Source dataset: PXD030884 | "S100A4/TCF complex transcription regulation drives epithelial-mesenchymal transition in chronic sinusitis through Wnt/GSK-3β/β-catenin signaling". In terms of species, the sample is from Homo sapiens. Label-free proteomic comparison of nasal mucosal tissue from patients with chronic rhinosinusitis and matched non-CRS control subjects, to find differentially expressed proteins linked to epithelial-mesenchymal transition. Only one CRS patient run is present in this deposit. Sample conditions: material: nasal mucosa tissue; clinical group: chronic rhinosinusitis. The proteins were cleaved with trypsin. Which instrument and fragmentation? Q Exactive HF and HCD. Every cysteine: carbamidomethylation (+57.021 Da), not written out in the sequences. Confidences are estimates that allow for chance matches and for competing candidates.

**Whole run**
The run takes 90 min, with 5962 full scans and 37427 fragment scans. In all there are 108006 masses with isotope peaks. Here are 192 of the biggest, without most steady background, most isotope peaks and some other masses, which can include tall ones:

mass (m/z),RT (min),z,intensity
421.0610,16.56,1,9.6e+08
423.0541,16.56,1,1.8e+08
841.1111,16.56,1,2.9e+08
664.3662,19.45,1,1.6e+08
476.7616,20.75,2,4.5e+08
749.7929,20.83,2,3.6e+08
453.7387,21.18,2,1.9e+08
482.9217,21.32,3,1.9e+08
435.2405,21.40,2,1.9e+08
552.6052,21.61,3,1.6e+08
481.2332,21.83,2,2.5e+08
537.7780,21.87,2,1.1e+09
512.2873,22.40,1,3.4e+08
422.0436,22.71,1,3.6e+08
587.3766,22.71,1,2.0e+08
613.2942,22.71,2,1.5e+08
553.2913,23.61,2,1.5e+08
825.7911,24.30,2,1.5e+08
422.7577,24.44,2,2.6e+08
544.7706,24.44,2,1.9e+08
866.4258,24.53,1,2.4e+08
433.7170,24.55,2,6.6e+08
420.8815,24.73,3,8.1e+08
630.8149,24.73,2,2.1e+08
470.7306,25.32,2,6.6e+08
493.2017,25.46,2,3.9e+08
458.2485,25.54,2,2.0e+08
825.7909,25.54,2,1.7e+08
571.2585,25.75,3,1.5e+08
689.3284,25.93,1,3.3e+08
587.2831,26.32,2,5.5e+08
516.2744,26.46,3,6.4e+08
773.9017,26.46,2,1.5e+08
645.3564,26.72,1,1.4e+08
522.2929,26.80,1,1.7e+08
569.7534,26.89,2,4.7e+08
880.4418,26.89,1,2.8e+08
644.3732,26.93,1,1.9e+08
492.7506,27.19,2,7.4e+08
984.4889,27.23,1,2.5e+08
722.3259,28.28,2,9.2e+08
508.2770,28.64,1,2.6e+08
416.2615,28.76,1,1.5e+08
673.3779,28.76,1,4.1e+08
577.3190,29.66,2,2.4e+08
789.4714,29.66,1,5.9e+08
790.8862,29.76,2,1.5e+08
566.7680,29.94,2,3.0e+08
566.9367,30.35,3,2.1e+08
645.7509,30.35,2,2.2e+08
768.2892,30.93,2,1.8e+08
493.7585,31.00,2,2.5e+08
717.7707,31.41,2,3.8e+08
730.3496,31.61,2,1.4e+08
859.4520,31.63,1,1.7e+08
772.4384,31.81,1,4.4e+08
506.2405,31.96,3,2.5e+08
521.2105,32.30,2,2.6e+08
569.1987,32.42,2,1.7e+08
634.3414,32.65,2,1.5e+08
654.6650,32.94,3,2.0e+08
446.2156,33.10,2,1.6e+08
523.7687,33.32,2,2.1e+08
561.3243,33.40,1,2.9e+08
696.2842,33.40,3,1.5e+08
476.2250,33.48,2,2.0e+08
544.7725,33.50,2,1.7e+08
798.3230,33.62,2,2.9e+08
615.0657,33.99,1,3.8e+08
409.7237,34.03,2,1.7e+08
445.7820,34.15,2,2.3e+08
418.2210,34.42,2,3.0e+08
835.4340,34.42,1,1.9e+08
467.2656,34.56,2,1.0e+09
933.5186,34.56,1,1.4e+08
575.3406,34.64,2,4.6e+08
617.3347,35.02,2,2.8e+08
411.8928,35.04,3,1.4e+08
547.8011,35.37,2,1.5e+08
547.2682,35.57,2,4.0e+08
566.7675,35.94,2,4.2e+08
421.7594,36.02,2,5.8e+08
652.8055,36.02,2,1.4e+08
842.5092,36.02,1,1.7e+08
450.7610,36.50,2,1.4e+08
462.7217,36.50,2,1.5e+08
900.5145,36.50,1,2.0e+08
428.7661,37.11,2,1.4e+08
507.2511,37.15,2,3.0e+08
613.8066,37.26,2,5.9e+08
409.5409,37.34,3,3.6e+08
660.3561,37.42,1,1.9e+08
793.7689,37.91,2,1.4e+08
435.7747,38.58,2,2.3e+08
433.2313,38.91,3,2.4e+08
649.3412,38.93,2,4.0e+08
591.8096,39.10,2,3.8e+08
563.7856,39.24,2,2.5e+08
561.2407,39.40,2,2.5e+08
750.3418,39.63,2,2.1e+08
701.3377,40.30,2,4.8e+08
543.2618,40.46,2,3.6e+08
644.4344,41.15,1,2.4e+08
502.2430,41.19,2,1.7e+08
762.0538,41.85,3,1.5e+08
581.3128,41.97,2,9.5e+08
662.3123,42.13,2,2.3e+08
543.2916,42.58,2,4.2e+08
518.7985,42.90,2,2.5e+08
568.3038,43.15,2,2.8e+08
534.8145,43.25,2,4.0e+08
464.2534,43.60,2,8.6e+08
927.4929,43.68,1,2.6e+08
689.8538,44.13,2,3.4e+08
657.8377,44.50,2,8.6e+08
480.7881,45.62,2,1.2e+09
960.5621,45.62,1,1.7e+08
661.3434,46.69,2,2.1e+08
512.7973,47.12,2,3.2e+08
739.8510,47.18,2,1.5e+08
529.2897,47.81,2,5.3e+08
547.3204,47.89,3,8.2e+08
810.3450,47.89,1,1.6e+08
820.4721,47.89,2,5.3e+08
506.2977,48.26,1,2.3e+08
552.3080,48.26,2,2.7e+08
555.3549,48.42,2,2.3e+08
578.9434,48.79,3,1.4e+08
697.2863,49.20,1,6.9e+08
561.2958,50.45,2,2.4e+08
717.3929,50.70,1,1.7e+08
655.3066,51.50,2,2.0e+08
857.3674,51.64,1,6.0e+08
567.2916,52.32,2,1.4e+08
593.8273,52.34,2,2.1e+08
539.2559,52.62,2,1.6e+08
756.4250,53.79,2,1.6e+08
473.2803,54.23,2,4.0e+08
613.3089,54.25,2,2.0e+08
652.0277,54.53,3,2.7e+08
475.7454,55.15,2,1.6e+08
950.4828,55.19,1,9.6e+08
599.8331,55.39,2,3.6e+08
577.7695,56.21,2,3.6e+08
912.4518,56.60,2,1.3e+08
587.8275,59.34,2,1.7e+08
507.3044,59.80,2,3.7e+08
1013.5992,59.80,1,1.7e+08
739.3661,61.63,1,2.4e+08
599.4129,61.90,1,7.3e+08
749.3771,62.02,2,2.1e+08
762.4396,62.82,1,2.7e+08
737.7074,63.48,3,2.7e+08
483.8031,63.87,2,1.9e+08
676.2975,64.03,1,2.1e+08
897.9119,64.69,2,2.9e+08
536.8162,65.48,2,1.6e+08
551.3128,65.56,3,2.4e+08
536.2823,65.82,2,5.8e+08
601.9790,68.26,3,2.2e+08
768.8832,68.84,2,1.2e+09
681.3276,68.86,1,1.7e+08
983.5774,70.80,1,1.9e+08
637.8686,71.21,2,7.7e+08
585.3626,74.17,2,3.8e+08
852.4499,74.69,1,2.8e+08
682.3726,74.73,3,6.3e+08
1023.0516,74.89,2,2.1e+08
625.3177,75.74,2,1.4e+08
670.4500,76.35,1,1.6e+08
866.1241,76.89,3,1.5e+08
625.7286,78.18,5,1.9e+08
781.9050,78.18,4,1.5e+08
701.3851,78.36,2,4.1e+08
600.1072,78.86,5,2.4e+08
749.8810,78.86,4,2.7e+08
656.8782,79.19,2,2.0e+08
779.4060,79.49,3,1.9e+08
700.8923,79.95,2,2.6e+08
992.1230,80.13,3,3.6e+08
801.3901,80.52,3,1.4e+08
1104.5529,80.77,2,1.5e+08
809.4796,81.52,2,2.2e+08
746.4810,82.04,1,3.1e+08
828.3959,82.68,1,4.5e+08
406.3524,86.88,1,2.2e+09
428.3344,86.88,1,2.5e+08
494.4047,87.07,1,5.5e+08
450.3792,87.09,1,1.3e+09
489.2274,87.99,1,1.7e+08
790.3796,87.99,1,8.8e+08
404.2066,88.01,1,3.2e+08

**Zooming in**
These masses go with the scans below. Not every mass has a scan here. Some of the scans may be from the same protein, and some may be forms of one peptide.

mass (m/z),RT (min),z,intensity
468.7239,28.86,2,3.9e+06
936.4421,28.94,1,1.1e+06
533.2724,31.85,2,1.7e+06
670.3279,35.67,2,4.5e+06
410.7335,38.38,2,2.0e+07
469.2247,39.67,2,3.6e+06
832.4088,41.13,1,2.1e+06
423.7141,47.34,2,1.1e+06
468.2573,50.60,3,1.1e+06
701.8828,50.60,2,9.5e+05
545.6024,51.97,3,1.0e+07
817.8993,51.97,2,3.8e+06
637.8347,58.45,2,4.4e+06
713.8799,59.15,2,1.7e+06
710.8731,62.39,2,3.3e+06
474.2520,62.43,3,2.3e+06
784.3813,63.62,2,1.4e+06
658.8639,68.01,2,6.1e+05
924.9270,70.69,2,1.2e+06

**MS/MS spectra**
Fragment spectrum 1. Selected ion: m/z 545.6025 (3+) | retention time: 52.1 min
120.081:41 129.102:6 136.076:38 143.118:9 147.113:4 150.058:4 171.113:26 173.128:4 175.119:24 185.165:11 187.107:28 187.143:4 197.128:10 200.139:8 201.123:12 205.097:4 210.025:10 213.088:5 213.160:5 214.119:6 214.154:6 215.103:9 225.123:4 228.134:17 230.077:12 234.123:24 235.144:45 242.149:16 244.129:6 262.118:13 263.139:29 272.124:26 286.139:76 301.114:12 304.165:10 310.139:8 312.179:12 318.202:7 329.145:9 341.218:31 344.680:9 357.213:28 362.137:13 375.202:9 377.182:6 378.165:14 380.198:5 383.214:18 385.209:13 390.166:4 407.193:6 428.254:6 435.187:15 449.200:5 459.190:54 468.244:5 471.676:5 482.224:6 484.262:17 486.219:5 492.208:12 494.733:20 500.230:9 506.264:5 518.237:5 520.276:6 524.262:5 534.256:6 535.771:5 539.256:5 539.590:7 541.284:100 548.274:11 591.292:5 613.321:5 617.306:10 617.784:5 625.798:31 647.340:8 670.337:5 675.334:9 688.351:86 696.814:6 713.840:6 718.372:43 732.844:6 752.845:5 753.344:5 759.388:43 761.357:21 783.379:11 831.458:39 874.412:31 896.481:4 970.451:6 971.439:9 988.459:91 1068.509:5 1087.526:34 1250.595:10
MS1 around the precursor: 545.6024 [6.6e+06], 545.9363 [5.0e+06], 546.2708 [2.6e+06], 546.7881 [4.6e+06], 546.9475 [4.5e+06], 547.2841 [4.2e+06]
Putative IDs:
1. LGDVYVNDAFGTAHR: near certain, 99%
Matched peaks: 541.284 y5+, 988.459 y9+, 688.351 y6+, 286.139 b3+, 235.144 internal-VY-CO, 759.388 y7+, 120.081 imm. F, 136.076 imm. Y, 1087.526 y10+, 625.798 y11++, 874.412 y8+, 263.139 internal-VY, 357.213 a4+, 187.107 internal-DV-CO, 171.113 b2+, 272.124 internal-GDV, 234.123 y4-NH3++, 175.119 y1+, 761.357 y14++, 494.733 y9++, 383.214 y3+, 484.262 y4+, 435.187 internal-GDVY, 378.165 internal-DVY, 385.209 b4+, 230.077 internal-ND, 492.208 internal-YVND, 301.114 internal-NDA, 312.179 y2+, 548.274 b5+, 1250.595 y11+, 143.118 a2+, 215.103 internal-DV, 344.680 y6++, 329.145 internal-VND, 675.334 y12++, 971.439 y9-NH3+, 647.340 b6+, 970.451 y9-H2O+, 732.844 y13++, 520.276 a5+, 214.119 internal-VN, 377.182 internal-YVN, 380.198 y7++, 753.344 y14-NH3++ 13C, 752.845 y14-NH3++, 524.262 y5-NH3+, 486.219 y9-NH3++, 670.337 y6-H2O+, 205.097 internal-FG

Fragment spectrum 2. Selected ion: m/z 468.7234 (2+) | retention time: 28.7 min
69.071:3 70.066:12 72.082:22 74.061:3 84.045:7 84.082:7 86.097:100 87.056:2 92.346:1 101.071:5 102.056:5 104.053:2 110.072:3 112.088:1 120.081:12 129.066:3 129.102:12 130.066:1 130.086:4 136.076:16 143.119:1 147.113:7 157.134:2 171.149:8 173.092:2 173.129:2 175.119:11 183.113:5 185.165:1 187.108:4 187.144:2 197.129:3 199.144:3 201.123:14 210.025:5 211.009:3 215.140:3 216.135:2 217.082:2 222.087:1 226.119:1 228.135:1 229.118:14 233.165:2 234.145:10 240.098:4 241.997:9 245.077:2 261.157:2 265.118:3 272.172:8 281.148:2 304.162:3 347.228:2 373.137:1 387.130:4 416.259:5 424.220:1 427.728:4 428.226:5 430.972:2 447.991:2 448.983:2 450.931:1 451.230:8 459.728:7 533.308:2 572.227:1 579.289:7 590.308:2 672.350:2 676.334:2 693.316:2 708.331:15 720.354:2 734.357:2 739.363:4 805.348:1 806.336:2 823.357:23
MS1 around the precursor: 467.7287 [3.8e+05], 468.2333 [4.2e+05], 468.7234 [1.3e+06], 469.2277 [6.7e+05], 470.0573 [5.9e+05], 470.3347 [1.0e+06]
Putative IDs:
1. IDEQFER: near certain, 99%
Matched peaks: 86.097 imm. L/I, 823.357 y6+, 708.331 y5+, 229.118 b2+, 201.123 a2+, 120.081 imm. F, 175.119 y1+, 451.230 y3+, 579.289 y4+, 84.045 imm. E-H2O, 102.056 imm. E, 101.071 imm. Q, 304.162 y2+, 245.077 internal-DE, 217.082 internal-DE-CO, 806.336 y6-NH3+, 805.348 y6-H2O+, 112.088 imm. R-NH3, 373.137 internal-DEQ

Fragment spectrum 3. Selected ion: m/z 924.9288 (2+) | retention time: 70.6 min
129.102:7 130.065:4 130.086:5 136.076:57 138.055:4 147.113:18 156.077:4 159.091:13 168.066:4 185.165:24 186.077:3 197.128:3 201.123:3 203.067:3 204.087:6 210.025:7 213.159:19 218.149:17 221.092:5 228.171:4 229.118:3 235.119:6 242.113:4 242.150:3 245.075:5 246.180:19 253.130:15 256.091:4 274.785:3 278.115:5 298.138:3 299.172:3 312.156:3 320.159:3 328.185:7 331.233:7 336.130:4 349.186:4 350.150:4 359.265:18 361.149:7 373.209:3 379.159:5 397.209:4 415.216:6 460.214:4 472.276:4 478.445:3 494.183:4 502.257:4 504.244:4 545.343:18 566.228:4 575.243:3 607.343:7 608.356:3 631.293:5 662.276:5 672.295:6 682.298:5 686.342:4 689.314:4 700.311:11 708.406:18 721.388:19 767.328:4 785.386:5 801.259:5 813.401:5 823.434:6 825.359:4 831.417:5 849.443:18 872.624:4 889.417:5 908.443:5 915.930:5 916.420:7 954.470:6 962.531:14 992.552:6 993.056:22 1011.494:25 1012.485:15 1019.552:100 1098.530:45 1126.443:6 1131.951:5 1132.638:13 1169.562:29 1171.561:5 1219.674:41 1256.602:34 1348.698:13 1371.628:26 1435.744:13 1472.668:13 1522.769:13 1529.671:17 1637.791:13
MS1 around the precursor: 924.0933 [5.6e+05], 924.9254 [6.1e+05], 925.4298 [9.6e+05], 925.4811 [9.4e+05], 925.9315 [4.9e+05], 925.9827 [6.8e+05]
Putative IDs:
1. VGYGTDSASGMDYWIVK: near certain, 99%
Matched peaks: 136.076 imm. Y, 1098.530 y9+, 1256.602 y11+, 1169.562 y10+, 1371.628 y12+, 1011.494 y8+, 246.180 y2+, 708.406 y5+, 545.343 y4+, 359.265 y3+, 147.113 y1+, 1472.668 y13+, 159.091 imm. W, 129.102 a2+, 916.420 parent-NH3++, 954.470 y7+, 823.434 y6+, 130.086 y1-NH3+, 662.276 b7-H2O+, 379.159 internal-GYGT, 278.115 internal-GYG, 228.171 y2-H2O+, 460.214 b5-H2O+, 575.243 b6-H2O+, 320.159 b3+

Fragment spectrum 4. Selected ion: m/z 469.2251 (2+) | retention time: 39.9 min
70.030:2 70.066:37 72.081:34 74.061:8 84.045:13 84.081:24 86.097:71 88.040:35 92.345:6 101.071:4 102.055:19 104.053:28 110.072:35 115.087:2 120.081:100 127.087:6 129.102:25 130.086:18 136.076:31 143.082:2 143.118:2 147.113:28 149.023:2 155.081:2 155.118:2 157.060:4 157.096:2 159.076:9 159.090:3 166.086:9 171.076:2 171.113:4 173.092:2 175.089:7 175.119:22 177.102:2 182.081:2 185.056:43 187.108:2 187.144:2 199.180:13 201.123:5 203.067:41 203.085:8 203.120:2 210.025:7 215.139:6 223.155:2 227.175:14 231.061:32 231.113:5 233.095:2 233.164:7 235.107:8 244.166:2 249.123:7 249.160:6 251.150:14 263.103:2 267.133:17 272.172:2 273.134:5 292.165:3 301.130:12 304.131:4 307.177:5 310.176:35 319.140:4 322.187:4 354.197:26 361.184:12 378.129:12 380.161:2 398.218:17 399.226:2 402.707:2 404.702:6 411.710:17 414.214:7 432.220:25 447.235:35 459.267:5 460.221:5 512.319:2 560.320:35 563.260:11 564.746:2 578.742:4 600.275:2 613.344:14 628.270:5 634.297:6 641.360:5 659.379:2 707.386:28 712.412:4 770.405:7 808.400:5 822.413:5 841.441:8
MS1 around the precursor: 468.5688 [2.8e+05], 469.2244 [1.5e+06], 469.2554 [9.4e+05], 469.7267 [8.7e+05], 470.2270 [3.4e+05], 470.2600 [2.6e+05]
Putative IDs:
1. DDFLHYK: near certain, 99%
Matched peaks: 120.081 imm. F, 86.097 imm. L/I, 203.067 a2+, 110.072 imm. H, 447.235 y3+, 88.040 a1+, 310.176 y2+, 560.320 y4+, 231.061 b2+, 136.076 imm. Y, 707.386 y5+, 147.113 y1+, 354.197 y5++, 129.102 y1-H2O+, 84.081 imm. K-NH3, 130.086 y1-NH3+, 398.218 internal-FLH, 411.710 y6++, 251.150 internal-LH, 301.130 internal-HY, 378.129 b3+, 235.107 internal-DF-CO, 414.214 internal-LHY, 628.270 b5+, 273.134 internal-HY-CO, 460.221 parent-H2O++, 822.413 y6+, 292.165 y2-H2O+, 402.707 y6-H2O++, 600.275 a5+, 223.155 internal-LH-CO, 263.103 internal-DF

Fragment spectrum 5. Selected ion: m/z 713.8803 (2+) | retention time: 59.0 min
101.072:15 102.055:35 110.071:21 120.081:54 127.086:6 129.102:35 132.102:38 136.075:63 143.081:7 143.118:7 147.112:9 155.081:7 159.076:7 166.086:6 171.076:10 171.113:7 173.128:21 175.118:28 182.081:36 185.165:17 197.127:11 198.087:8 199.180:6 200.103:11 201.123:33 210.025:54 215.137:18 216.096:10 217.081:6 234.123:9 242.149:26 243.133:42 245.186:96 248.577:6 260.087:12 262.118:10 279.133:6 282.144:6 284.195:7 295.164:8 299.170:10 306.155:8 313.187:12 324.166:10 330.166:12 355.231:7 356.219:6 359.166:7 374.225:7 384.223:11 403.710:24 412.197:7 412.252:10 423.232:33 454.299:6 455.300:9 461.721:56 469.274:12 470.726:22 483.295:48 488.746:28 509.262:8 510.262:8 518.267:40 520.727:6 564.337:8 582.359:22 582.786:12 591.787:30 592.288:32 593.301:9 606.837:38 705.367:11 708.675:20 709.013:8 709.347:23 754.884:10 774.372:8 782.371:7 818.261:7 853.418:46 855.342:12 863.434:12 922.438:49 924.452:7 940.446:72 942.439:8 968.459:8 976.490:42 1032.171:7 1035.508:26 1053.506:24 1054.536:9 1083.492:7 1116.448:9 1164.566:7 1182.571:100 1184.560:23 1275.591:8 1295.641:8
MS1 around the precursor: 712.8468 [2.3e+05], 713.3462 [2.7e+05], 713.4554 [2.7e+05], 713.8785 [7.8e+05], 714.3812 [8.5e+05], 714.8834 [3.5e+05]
Putative IDs:
1. VSHVSTGGGASLELL: near certain, 99%
Matched peaks: 1182.571 b13+, 245.186 y2+, 940.446 b11+, 461.721 b11-H2O++, 922.438 b11-H2O+, 853.418 b10+, 518.267 b12-H2O++, 132.102 y1+, 102.055 imm. E, 423.232 b4+, 592.288 b13++ 13C, 591.787 b13++, 1035.508 b12-H2O+, 470.726 b11++, 110.071 imm. H, 330.166 internal-SLE, 582.786 b13-H2O++, 705.367 parent-NH3++, 216.096 internal-TGG, 324.166 b3+, 593.301 b6-H2O+, 510.262 b5+, 306.155 b3-H2O+, 1295.641 b14+, 198.087 internal-TGG-H2O, 1164.566 b13-H2O+, 782.371 b9+, 374.225 y3+, 356.219 y3-H2O+

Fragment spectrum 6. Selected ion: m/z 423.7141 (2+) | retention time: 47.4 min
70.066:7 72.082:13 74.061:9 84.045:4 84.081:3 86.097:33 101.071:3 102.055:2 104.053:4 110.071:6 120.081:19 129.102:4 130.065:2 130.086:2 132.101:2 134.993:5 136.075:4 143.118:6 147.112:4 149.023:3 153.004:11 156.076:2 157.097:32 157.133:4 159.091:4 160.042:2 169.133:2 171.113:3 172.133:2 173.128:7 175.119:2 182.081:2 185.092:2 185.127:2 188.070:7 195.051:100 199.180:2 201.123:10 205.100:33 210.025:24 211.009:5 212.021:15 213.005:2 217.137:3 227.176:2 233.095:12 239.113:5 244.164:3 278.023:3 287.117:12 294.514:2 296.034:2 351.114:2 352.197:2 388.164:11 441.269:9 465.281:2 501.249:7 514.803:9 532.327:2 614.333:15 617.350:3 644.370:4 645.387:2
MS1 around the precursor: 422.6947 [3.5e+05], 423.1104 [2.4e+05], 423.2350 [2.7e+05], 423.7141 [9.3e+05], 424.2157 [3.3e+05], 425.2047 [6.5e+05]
Putative IDs:
1. TMLITHM: toss-up, 60%
2. something unlisted: toss-up, 40%
Matched peaks: 205.100 a2+, 86.097 imm. L/I, 614.333 y5+, 287.117 y2+, 233.095 b2+, 388.164 y3+, 74.061 a1+, 501.249 y4+, 110.071 imm. H, 104.053 imm. M, 465.281 internal-LITH, 352.197 internal-ITH

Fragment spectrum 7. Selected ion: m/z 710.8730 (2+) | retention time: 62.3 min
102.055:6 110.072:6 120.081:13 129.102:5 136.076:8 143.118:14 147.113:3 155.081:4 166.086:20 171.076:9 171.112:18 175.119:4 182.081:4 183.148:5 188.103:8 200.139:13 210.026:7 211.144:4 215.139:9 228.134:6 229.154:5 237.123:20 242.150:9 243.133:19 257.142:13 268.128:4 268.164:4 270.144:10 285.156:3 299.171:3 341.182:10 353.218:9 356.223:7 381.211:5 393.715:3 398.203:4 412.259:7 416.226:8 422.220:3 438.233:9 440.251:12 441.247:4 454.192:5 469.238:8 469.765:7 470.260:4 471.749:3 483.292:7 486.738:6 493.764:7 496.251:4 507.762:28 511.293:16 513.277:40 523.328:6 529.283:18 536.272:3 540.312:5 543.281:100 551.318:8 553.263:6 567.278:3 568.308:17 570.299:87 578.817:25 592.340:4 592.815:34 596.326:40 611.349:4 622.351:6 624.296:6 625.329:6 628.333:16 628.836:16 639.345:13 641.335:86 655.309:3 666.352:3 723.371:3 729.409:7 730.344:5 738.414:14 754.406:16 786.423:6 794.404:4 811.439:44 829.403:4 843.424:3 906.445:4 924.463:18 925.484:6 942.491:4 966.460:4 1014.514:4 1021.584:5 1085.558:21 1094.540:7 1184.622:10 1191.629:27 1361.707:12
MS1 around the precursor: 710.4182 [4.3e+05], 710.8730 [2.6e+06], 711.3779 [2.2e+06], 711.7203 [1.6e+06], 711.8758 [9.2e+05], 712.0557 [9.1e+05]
Putative IDs:
1. LELVHHGPMAVAF: near certain, 99%
Matched peaks: 543.281 b10++, 592.815 b11++, 507.762 b9++, 1085.558 b10+, 166.086 y1+, 237.123 y2+, 243.133 b2+, 628.836 b12++ 13C, 628.333 b12++, 120.081 imm. F, 1184.622 b11+, 242.150 internal-AVA, 215.139 a2+, 729.409 b6+, 110.072 imm. H, 102.055 imm. E, 786.423 b7+, 1014.514 b9+, 966.460 y9+, 592.340 b5+, 829.403 y8+, 393.715 b7++

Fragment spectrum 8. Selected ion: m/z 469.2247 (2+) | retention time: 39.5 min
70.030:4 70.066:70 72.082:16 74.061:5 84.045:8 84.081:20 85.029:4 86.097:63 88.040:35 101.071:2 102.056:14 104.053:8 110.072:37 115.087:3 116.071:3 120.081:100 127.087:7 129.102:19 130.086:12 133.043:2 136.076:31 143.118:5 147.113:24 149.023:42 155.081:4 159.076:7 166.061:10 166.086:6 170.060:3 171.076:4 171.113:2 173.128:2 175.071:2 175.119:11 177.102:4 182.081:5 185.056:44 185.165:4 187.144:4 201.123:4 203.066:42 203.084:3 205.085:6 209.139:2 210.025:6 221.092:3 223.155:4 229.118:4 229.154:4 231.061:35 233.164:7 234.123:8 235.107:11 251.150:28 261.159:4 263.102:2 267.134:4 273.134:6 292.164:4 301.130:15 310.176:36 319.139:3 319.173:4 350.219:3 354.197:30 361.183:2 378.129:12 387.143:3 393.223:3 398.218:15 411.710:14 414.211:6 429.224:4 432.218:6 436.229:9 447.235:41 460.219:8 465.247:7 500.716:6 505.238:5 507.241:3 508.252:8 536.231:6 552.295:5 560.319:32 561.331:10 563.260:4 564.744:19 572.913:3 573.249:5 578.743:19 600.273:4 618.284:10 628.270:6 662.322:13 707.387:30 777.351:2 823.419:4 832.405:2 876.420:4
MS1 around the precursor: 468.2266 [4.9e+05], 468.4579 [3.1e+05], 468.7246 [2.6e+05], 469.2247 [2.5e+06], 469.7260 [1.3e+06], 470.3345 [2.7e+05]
Same precursor as scan 4 and at about the same time. Shared peaks include scan 4's b5+, y1+, y2+, y3+, y4+, y5+, y5++ and y6++.
Putative IDs:
1. DDFLHYK: near certain, 99%
Matched peaks: 120.081 imm. F, 86.097 imm. L/I, 203.066 a2+, 447.235 y3+, 110.072 imm. H, 310.176 y2+, 88.040 a1+, 231.061 b2+, 560.319 y4+, 136.076 imm. Y, 707.387 y5+, 354.197 y5++, 251.150 internal-LH, 147.113 y1+, 84.081 imm. K-NH3, 129.102 y1-H2O+, 301.130 internal-HY, 398.218 internal-FLH, 411.710 y6++, 130.086 y1-NH3+, 378.129 b3+, 235.107 internal-DF-CO, 460.219 parent-H2O++, 233.164 internal-FL-CO, 273.134 internal-HY-CO, 628.270 b5+, 414.211 internal-LHY, 223.155 internal-LH-CO, 600.273 a5+, 292.164 y2-H2O+, 429.224 y3-H2O+, 261.159 internal-FL, 263.102 internal-DF

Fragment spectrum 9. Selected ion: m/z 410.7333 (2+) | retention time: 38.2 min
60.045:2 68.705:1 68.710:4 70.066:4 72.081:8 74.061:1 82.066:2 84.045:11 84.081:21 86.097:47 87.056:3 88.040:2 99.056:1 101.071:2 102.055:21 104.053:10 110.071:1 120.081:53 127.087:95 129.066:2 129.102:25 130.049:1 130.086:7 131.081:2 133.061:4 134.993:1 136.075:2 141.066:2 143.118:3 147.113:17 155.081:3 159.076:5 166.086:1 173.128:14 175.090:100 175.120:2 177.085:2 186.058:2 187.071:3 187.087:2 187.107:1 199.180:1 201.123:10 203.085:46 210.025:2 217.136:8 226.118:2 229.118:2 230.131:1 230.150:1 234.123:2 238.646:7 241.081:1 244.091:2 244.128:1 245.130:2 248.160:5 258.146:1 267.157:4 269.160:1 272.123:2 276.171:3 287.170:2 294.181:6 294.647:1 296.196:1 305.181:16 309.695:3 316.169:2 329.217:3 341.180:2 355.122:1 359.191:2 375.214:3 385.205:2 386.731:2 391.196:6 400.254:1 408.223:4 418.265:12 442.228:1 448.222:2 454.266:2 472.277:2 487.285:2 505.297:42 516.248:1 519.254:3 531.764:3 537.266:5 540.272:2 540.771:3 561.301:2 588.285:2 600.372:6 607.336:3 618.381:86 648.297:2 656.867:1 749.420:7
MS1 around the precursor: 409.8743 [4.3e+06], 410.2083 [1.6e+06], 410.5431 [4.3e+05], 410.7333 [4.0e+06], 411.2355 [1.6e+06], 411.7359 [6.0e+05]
Putative IDs:
1. MALKETK: toss-up, 45%
2. AMLKETK: long shot, 5%
3. something unlisted: toss-up, 50%
Two adjacent residues could be the other way round.
Matched peaks under the best match: 175.090 a2+, 618.381 y5+, 86.097 imm. L/I, 203.085 b2+, 505.297 y4+, 129.102 y1-H2O+, 84.081 imm. K-NH3, 102.055 imm. E, 147.113 y1+, 84.045 imm. E-H2O, 104.053 imm. M, 130.086 y1-NH3+, 600.372 y5-H2O+, 248.160 y2+, 309.695 y5++, 359.191 y3-H2O+, 487.285 y4-H2O+, 472.277 internal-LKET, 316.169 b3+, 258.146 internal-KE, 230.150 y2-H2O+, 74.061 imm. T
Probable second peptide in the scan: FKDLGEENFK (3+), giving 276.171 b2+, 294.181 y2+, 391.196 b3+, 408.223 y3+, 537.266 y4+, 561.301 b5+

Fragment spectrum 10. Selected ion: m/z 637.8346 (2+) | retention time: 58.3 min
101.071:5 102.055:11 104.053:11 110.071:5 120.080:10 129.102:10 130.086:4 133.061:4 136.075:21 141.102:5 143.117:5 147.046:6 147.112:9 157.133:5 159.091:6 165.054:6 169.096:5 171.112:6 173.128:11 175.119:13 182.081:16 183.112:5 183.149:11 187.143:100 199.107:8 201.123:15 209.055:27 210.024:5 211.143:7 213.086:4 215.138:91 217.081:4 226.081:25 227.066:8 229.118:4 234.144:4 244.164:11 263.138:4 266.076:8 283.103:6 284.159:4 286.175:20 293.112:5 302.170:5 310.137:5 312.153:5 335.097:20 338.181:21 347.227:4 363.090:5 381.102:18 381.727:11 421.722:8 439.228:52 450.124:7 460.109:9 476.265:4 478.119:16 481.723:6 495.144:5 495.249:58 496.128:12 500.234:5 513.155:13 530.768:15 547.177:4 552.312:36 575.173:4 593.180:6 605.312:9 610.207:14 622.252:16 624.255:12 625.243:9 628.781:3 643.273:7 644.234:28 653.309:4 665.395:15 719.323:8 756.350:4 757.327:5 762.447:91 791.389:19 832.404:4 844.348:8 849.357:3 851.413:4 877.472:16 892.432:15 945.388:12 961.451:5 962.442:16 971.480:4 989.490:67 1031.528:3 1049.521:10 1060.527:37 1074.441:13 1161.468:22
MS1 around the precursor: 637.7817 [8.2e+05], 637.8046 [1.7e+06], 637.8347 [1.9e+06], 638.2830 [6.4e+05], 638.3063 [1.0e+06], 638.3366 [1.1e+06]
Putative IDs:
1. TLAPTWEELSK: near certain, 99%
Matched peaks: 187.143 a2+, 215.138 b2+, 989.490 y8+, 495.249 y8++, 1060.527 y9+, 286.175 b3+, 791.389 y6+, 530.768 y9++, 892.432 y7+, 102.055 imm. E, 129.102 y1-H2O+, 147.112 y1+, 605.312 y5+, 643.273 internal-PTWEE, 159.091 imm. W, 971.480 y8-H2O+, 476.265 y4+, 756.350 internal-PTWEEL, 130.086 y1-NH3+, 234.144 y2+, 347.227 y3+

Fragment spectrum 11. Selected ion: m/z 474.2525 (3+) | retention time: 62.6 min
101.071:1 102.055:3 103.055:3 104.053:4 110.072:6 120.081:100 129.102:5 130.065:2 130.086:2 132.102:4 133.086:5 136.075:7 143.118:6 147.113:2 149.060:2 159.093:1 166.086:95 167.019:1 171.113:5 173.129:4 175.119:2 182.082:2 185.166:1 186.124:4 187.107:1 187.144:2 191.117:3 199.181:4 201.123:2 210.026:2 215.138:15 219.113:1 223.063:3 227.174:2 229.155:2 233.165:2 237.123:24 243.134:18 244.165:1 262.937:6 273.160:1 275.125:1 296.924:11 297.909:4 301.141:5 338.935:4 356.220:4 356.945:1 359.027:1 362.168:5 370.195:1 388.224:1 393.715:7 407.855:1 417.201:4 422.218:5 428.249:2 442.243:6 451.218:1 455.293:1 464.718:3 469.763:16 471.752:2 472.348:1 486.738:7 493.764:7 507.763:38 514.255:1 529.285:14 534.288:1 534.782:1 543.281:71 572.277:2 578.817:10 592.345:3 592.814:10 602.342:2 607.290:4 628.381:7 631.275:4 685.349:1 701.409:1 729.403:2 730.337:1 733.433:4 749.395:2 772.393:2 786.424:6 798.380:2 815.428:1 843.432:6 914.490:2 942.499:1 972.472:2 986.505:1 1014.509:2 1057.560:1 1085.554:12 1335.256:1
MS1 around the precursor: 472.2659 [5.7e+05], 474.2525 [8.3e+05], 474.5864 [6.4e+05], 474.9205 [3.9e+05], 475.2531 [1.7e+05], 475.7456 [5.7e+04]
Same neutral mass as scan 7, in a different charge state and at about the same time. Shared peaks include scan 7's b7++, b9+, b9++, b10+, b10++, b11++, y1+ and y2+.
Putative IDs:
1. LELVHHGPMAVAF: near certain, 99%
Matched peaks: 120.081 imm. F, 166.086 y1+, 543.281 b10++, 507.763 b9++, 237.123 y2+, 243.134 b2+, 215.138 a2+, 1085.554 b10+, 592.814 b11++, 393.715 b7++, 110.072 imm. H, 143.118 internal-AV-CO, 786.424 b7+, 442.243 b8++, 171.113 internal-AV, 104.053 imm. M, 356.220 b3+, 592.345 b5+, 102.055 imm. E, 1014.509 b9+, 729.403 b6+, 1057.560 a10+, 701.409 a6+, 219.113 y2-H2O+, 275.125 internal-HH

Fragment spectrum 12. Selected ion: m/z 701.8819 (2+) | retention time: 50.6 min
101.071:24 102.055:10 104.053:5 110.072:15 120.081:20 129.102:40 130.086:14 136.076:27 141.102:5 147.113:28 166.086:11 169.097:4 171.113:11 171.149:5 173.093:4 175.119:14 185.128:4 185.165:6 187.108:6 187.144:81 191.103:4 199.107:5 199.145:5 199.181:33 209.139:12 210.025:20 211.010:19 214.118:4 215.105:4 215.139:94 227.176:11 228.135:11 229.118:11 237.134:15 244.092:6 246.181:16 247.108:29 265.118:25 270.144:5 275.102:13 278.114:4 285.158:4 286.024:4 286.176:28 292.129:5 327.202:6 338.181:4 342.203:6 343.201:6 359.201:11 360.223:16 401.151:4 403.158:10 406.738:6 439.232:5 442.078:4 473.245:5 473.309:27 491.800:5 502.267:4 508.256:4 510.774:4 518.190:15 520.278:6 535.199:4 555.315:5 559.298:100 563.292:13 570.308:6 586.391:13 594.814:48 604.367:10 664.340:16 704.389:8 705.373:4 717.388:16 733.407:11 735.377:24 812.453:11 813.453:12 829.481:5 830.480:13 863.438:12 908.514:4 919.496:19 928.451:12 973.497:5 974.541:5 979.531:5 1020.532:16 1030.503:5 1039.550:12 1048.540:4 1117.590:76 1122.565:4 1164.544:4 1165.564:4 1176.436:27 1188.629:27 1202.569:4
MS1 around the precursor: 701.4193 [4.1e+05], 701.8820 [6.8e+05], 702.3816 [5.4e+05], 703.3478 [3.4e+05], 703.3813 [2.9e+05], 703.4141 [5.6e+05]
Against scan 10, the neutral mass is about 128.09 Da heavier. The peaks in common include scan 10's b2+, b3+ and y1+. Shifted by that mass: scan 10's y4+ to 604.367 (y5+ here), y5+ to 733.407 (y6+ here), y6+ to 919.496 (y7+ here), y7+ to 1020.532 (y8+ here), y8+ to 1117.590 (y9+ here).
Putative IDs:
1. TLAPTWEELSKK: near certain, 99%
Matched peaks: 559.298 y9++, 215.139 b2+, 187.144 a2+, 1117.590 y9+, 594.814 y10++, 129.102 y1-H2O+, 286.176 b3+, 147.113 y1+, 1188.629 y10+, 919.496 y7+, 1020.532 y8+, 130.086 y1-NH3+, 928.451 b8+, 733.407 y6+, 102.055 imm. E, 604.367 y5+, 270.144 internal-APT, 510.774 y8++

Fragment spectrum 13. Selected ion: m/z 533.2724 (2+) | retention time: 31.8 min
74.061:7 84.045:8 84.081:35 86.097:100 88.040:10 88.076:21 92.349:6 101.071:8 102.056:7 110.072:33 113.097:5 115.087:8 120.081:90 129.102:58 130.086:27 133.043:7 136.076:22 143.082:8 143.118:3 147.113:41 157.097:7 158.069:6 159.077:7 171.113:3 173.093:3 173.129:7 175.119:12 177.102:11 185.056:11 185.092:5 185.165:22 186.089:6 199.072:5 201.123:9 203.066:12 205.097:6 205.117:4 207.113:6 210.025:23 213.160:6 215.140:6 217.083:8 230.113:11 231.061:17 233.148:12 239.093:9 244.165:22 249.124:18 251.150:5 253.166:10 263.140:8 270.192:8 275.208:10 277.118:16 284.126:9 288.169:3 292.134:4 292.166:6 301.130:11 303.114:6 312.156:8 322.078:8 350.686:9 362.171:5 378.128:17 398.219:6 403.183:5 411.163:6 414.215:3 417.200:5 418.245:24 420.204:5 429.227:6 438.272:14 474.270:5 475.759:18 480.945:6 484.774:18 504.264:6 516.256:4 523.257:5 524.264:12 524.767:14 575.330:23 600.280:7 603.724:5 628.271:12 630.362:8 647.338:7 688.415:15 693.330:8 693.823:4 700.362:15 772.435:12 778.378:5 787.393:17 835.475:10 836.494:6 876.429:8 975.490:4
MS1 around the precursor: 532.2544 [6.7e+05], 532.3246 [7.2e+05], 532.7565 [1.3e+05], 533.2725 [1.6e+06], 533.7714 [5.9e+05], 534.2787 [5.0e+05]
Compared with scan 4, this peptide measures about 128.09 Da heavier. Recurring here: scan 4's b2+, b3+, b5+ and y1+. Moved by the same mass, divided by the ion's charge: that scan's y2+ to 438.272 (y3+ here), y3+ to 575.330 (y4+ here), y4+ to 688.415 (y5+ here), y5+ to 835.475 (y6+ here), y5++ to 418.245 (y6++ here).
Putative IDs:
1. DDFLHYKK: near certain, 99%
Matched peaks: 86.097 imm. L/I, 120.081 imm. F, 129.102 y1-H2O+, 147.113 y1+, 84.081 imm. K-NH3, 110.072 imm. H, 130.086 y1-NH3+, 418.245 y6++, 575.330 y4+, 136.076 imm. Y, 475.759 y7++, 231.061 b2+, 378.128 b3+, 688.415 y5+, 524.767 parent-H2O++ 13C, 438.272 y3+, 203.066 a2+, 628.271 b5+, 524.264 parent-H2O++, 301.130 internal-HY, 275.208 y2+, 88.040 a1+, 835.475 y6+, 600.280 a5+, 429.227 internal-HYK, 398.219 internal-FLH, 292.166 internal-YK, 251.150 internal-LH, 414.215 internal-LHY, 288.169 y4++

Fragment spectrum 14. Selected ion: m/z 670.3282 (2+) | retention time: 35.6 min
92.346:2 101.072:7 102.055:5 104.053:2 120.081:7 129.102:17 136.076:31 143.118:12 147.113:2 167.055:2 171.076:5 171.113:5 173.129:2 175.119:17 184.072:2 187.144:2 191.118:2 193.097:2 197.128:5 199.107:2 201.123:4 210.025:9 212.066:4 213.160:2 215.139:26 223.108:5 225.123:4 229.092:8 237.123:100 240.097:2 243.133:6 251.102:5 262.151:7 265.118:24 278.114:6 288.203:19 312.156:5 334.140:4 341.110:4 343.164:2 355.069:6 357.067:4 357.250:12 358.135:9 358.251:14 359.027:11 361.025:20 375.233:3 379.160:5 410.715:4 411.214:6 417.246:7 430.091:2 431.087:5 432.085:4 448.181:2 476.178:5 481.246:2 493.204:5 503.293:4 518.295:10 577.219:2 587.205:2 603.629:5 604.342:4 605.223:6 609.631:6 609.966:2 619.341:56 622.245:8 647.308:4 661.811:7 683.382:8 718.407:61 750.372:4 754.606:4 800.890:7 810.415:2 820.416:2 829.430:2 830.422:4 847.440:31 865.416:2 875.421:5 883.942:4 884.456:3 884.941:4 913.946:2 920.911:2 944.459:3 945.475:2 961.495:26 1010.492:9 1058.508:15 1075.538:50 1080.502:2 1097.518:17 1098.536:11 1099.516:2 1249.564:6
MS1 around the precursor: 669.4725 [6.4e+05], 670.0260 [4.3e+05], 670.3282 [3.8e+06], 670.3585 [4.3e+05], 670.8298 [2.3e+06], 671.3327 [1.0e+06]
Putative IDs:
1. EISYENTQISR: near certain, 99%
Matched peaks: 136.076 imm. Y, 215.139 a2+, 175.119 y1+, 1097.518 y9+, 1010.492 y8+, 262.151 y2+, 661.811 parent-NH3++, 101.072 imm. Q, 243.133 b2+, 312.156 b3-H2O+, 102.055 a1+, 503.293 y4+, 225.123 b2-H2O+, 604.342 y5+, 375.233 y3+, 1080.502 y9-NH3+

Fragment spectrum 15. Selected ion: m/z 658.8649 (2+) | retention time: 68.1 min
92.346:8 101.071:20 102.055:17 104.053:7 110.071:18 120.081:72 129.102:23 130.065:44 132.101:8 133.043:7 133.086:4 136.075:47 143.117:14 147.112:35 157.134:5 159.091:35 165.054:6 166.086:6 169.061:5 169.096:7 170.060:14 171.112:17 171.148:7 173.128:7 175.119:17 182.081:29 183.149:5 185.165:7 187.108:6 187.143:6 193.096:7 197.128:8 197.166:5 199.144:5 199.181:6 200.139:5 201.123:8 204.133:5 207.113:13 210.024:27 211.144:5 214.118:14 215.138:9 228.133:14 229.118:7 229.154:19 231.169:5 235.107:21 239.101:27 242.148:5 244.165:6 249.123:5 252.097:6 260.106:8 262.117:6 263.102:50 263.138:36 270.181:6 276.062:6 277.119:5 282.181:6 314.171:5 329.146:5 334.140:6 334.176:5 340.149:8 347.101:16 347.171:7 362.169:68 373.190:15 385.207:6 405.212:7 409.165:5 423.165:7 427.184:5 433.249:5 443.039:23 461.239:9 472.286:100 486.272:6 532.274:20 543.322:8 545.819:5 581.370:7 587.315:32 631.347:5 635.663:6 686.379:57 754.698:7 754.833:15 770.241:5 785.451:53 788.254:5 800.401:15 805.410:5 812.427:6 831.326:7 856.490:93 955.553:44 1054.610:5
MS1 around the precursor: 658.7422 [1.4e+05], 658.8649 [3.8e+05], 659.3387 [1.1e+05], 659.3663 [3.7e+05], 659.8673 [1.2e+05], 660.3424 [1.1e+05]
Putative IDs:
1. FDVVAVVDPVTR: near certain, 99%
Matched peaks: 472.286 y4+, 856.490 y8+, 120.081 imm. F, 362.169 b3+, 686.379 y6+, 785.451 y7+, 263.102 b2+, 955.553 y9+, 587.315 y5+, 235.107 a2+, 532.274 b5+, 171.112 internal-VA, 175.119 y1+, 143.117 internal-VA-CO, 461.239 b4+, 201.123 internal-VT, 197.128 internal-PV, 173.128 internal-VT-CO, 171.148 internal-VV-CO, 270.181 internal-VVA, 385.207 internal-DVVA, 334.176 a3+, 314.171 internal-DVV, 1054.610 y10+, 631.347 b6+, 199.144 internal-VV

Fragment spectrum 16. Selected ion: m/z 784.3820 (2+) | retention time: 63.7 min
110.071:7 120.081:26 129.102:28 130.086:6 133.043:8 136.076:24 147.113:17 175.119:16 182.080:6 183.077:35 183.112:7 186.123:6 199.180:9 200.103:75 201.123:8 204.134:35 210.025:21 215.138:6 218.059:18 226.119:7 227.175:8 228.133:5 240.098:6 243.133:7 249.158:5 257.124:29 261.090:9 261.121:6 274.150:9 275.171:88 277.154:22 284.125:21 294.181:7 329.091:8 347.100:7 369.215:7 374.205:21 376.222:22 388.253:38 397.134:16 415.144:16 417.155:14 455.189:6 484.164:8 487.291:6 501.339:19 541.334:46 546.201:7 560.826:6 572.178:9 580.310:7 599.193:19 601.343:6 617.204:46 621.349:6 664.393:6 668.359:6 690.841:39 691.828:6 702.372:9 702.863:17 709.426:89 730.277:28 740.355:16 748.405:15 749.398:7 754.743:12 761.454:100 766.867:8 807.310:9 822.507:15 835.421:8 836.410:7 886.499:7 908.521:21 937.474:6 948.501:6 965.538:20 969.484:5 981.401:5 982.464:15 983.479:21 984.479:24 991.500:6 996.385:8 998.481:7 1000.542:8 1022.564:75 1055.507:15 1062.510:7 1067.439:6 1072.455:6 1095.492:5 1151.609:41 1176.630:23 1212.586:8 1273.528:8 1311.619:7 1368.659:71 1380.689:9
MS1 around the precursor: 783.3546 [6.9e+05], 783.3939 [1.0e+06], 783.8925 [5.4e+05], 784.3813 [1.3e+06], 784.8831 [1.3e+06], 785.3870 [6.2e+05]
Putative IDs:
1. AQGCEGGFPYLIAGK: near certain, 99%
Matched peaks: 761.454 y7+, 275.171 y3+, 200.103 b2+, 1022.564 y10+, 1368.659 y13+, 1151.609 y11+, 388.253 y4+, 183.077 b2-NH3+, 204.134 y2+, 257.124 b3+, 129.102 y1-H2O+, 120.081 imm. F, 136.076 imm. Y, 277.154 internal-YL, 374.205 internal-PYL, 908.521 y8+, 965.538 y9+, 501.339 y5+, 218.059 internal-GC, 147.113 y1+, 740.355 y14-NH3++, 417.155 b4+, 807.310 b8+, 199.180 internal-LI-CO, 329.091 internal-GCE-H2O, 133.043 imm. C(cam), 227.175 internal-LI, 347.100 internal-GCE, 546.201 b5+, 487.291 internal-PYLI, 186.123 y2-H2O+, 240.098 b3-NH3+, 130.086 y1-NH3+, 261.121 internal-PY, 664.393 y6+, 249.158 internal-YL-CO

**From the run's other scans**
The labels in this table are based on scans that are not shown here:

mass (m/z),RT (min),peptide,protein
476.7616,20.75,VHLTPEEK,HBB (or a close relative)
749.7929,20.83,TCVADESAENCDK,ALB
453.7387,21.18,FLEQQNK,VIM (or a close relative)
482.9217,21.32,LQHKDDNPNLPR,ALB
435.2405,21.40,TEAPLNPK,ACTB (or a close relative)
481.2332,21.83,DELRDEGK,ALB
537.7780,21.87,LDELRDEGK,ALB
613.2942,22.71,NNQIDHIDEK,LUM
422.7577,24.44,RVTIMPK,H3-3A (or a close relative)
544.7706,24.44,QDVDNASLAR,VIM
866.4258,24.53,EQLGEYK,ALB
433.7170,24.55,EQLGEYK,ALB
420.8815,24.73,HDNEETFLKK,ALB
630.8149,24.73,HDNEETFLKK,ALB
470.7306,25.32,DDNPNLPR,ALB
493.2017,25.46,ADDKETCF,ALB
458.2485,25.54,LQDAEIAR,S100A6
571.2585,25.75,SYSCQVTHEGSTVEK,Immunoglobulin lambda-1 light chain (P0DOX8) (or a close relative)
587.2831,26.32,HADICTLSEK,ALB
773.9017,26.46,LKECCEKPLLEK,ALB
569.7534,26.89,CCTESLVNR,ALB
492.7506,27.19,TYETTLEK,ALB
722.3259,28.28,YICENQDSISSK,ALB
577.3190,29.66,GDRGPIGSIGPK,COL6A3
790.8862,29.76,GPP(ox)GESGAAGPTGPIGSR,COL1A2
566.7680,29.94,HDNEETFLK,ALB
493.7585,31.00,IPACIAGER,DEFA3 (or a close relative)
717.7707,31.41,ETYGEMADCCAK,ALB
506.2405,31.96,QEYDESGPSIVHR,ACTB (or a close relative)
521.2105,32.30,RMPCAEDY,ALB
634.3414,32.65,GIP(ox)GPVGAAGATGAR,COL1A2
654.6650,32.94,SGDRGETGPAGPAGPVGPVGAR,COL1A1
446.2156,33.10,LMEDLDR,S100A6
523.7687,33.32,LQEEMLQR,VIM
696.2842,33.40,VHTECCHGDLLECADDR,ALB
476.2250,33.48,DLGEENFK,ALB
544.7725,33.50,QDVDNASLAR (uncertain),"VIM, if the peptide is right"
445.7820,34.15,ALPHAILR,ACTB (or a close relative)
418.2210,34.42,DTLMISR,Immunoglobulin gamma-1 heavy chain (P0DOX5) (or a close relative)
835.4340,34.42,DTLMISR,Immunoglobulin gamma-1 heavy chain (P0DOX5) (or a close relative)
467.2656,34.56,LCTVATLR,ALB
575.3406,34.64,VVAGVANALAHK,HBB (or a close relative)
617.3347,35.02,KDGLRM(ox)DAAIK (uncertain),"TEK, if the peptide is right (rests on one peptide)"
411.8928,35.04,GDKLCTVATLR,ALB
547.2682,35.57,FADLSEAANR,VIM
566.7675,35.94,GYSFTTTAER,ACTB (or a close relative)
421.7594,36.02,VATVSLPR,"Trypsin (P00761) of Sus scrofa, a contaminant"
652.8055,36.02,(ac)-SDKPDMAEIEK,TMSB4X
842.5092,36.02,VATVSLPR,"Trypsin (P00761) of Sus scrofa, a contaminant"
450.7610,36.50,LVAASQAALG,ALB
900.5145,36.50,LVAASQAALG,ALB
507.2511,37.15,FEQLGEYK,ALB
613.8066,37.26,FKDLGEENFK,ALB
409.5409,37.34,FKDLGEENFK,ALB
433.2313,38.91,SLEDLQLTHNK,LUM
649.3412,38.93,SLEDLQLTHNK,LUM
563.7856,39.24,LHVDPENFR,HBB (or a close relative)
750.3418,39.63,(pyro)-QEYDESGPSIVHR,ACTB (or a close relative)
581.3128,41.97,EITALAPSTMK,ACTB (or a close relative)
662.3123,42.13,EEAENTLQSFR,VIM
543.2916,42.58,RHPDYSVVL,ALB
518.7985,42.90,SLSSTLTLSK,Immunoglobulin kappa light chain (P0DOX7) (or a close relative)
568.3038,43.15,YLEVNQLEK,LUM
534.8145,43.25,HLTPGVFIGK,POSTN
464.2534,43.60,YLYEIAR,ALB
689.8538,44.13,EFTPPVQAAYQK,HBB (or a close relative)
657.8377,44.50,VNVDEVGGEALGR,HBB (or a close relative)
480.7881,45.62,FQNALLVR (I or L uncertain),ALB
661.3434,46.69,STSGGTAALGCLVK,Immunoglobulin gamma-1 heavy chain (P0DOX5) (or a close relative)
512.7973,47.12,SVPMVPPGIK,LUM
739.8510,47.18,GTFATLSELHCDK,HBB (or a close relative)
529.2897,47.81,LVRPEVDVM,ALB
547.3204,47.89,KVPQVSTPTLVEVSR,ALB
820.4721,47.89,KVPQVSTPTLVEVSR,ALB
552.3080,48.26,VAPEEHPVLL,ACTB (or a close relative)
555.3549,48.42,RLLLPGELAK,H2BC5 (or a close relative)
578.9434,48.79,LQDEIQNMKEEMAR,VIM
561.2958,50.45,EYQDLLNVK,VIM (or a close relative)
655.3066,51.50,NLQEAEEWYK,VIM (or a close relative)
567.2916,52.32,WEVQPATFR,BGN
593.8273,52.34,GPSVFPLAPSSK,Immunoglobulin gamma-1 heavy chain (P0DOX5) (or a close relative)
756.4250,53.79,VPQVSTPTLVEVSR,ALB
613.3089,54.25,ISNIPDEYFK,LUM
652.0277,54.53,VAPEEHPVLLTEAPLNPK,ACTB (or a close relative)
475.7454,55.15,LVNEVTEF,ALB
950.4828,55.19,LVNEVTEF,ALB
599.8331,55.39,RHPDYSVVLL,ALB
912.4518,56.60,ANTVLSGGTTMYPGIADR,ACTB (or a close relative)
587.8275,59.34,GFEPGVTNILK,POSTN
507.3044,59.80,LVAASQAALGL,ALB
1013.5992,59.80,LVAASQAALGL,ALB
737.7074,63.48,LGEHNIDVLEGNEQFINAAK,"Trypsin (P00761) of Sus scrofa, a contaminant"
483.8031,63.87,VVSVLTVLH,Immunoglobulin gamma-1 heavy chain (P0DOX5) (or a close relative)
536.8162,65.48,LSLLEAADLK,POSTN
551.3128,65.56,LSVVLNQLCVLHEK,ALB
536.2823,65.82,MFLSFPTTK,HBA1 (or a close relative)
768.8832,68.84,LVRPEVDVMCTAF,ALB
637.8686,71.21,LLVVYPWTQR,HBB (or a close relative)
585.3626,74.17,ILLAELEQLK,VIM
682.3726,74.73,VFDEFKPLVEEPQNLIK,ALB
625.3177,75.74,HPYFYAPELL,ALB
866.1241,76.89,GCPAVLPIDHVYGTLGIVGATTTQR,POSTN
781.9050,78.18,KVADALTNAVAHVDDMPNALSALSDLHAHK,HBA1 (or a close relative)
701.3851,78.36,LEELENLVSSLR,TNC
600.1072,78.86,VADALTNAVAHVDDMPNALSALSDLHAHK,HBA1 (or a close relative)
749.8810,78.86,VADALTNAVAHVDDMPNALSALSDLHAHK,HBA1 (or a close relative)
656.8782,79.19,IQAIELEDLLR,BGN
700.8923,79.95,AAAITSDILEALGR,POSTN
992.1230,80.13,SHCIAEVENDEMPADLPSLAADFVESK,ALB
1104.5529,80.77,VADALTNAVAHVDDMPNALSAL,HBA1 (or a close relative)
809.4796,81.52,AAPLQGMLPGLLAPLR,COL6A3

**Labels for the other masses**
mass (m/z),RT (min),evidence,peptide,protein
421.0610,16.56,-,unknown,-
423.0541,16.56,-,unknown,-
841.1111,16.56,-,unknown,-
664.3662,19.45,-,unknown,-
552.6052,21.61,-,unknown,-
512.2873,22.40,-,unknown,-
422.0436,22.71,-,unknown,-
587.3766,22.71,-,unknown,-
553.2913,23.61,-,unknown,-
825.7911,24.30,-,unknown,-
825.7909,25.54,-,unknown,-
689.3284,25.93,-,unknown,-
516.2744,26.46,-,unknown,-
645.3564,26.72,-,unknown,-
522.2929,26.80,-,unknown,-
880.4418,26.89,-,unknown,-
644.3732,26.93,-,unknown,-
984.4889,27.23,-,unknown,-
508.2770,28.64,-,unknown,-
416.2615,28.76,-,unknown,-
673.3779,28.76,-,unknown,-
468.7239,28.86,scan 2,IDEQFER,SEPTIN2
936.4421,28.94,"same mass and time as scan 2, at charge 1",IDEQFER,SEPTIN2
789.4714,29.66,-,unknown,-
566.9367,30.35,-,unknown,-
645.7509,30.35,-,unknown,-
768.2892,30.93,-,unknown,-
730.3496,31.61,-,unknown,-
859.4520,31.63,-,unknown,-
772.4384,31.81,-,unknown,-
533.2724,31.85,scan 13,DDFLHYKK,CTSC
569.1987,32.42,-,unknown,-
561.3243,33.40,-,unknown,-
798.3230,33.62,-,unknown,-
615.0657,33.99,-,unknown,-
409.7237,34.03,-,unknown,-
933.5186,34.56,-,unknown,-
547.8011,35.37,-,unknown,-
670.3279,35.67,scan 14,EISYENTQISR,UGGT1
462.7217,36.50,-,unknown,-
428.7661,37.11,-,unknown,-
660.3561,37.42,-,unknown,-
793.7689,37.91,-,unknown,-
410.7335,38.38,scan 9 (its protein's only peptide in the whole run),MALKETK (only a guess),"MLLT1, if the peptide is right (rests on one peptide)"
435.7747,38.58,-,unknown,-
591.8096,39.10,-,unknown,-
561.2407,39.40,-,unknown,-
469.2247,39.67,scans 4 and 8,DDFLHYK,CTSC
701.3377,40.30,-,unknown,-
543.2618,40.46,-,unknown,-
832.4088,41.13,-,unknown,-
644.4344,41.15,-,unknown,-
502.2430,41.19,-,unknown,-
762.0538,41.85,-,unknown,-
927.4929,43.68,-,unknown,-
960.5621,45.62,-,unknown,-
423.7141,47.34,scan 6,TMLITHM (uncertain),"SEPTIN2, if the peptide is right"
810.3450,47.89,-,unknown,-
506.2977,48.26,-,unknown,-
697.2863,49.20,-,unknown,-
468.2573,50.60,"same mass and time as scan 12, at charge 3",TLAPTWEELSKK,TXNDC5
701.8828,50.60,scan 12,TLAPTWEELSKK,TXNDC5
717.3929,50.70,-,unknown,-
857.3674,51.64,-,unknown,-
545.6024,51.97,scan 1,LGDVYVNDAFGTAHR,PGK1 (or a close relative)
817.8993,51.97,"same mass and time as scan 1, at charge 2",LGDVYVNDAFGTAHR,PGK1 (or a close relative)
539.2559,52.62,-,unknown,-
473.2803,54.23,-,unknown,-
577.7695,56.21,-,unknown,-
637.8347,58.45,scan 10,TLAPTWEELSK,TXNDC5
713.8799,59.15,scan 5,VSHVSTGGGASLELL,PGK1 (or a close relative)
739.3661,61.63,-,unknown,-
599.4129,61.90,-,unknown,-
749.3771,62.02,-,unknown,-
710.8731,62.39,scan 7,LELVHHGPMAVAF,CTSC
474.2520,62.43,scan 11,LELVHHGPMAVAF,CTSC
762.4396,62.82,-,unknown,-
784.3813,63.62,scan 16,AQGCEGGFPYLIAGK,CTSC
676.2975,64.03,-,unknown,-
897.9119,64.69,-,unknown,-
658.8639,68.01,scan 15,FDVVAVVDPVTR,UGGT1
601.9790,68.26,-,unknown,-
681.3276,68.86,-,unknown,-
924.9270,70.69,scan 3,VGYGTDSASGMDYWIVK,CTSC
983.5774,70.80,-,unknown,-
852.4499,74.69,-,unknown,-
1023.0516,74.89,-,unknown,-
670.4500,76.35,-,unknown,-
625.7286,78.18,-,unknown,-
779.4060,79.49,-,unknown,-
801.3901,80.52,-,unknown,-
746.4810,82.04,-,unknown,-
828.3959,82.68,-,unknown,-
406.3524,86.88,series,"probably an ethoxylated polymer, one of a series 44.026 Da apart in neutral mass",-
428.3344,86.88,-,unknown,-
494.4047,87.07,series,"probably an ethoxylated polymer, one of a series 44.026 Da apart in neutral mass",-
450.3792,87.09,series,"probably an ethoxylated polymer, one of a series 44.026 Da apart in neutral mass",-
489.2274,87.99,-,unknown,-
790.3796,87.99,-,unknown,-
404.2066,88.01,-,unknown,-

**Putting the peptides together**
- Scans 1 and 5: 2 peptides of Phosphoglycerate kinase 1 (PGK1, P00558). These scans cover residues 157-171 and 389-403 of its 417 residues. Each could also come from a close relative.
- Scans 3, 4, 7, 8, 11, 13 and 16: 5 peptides of Dipeptidyl peptidase 1 (CTSC, P53634). These scans cover residues 295-309, 362-374, 378-385 and 410-426 of its 463 residues.
- Scans 10 and 12: 2 peptides of Thioredoxin domain-containing protein 5 (TXNDC5, Q8NBS9). These scans cover residues 355-366 of its 432 residues.
- Scans 14 and 15: 2 peptides of UDP-glucose:glycoprotein glucosyltransferase 1 (UGGT1, Q9NYU2). These scans cover residues 802-812 and 987-998 of its 1555 residues.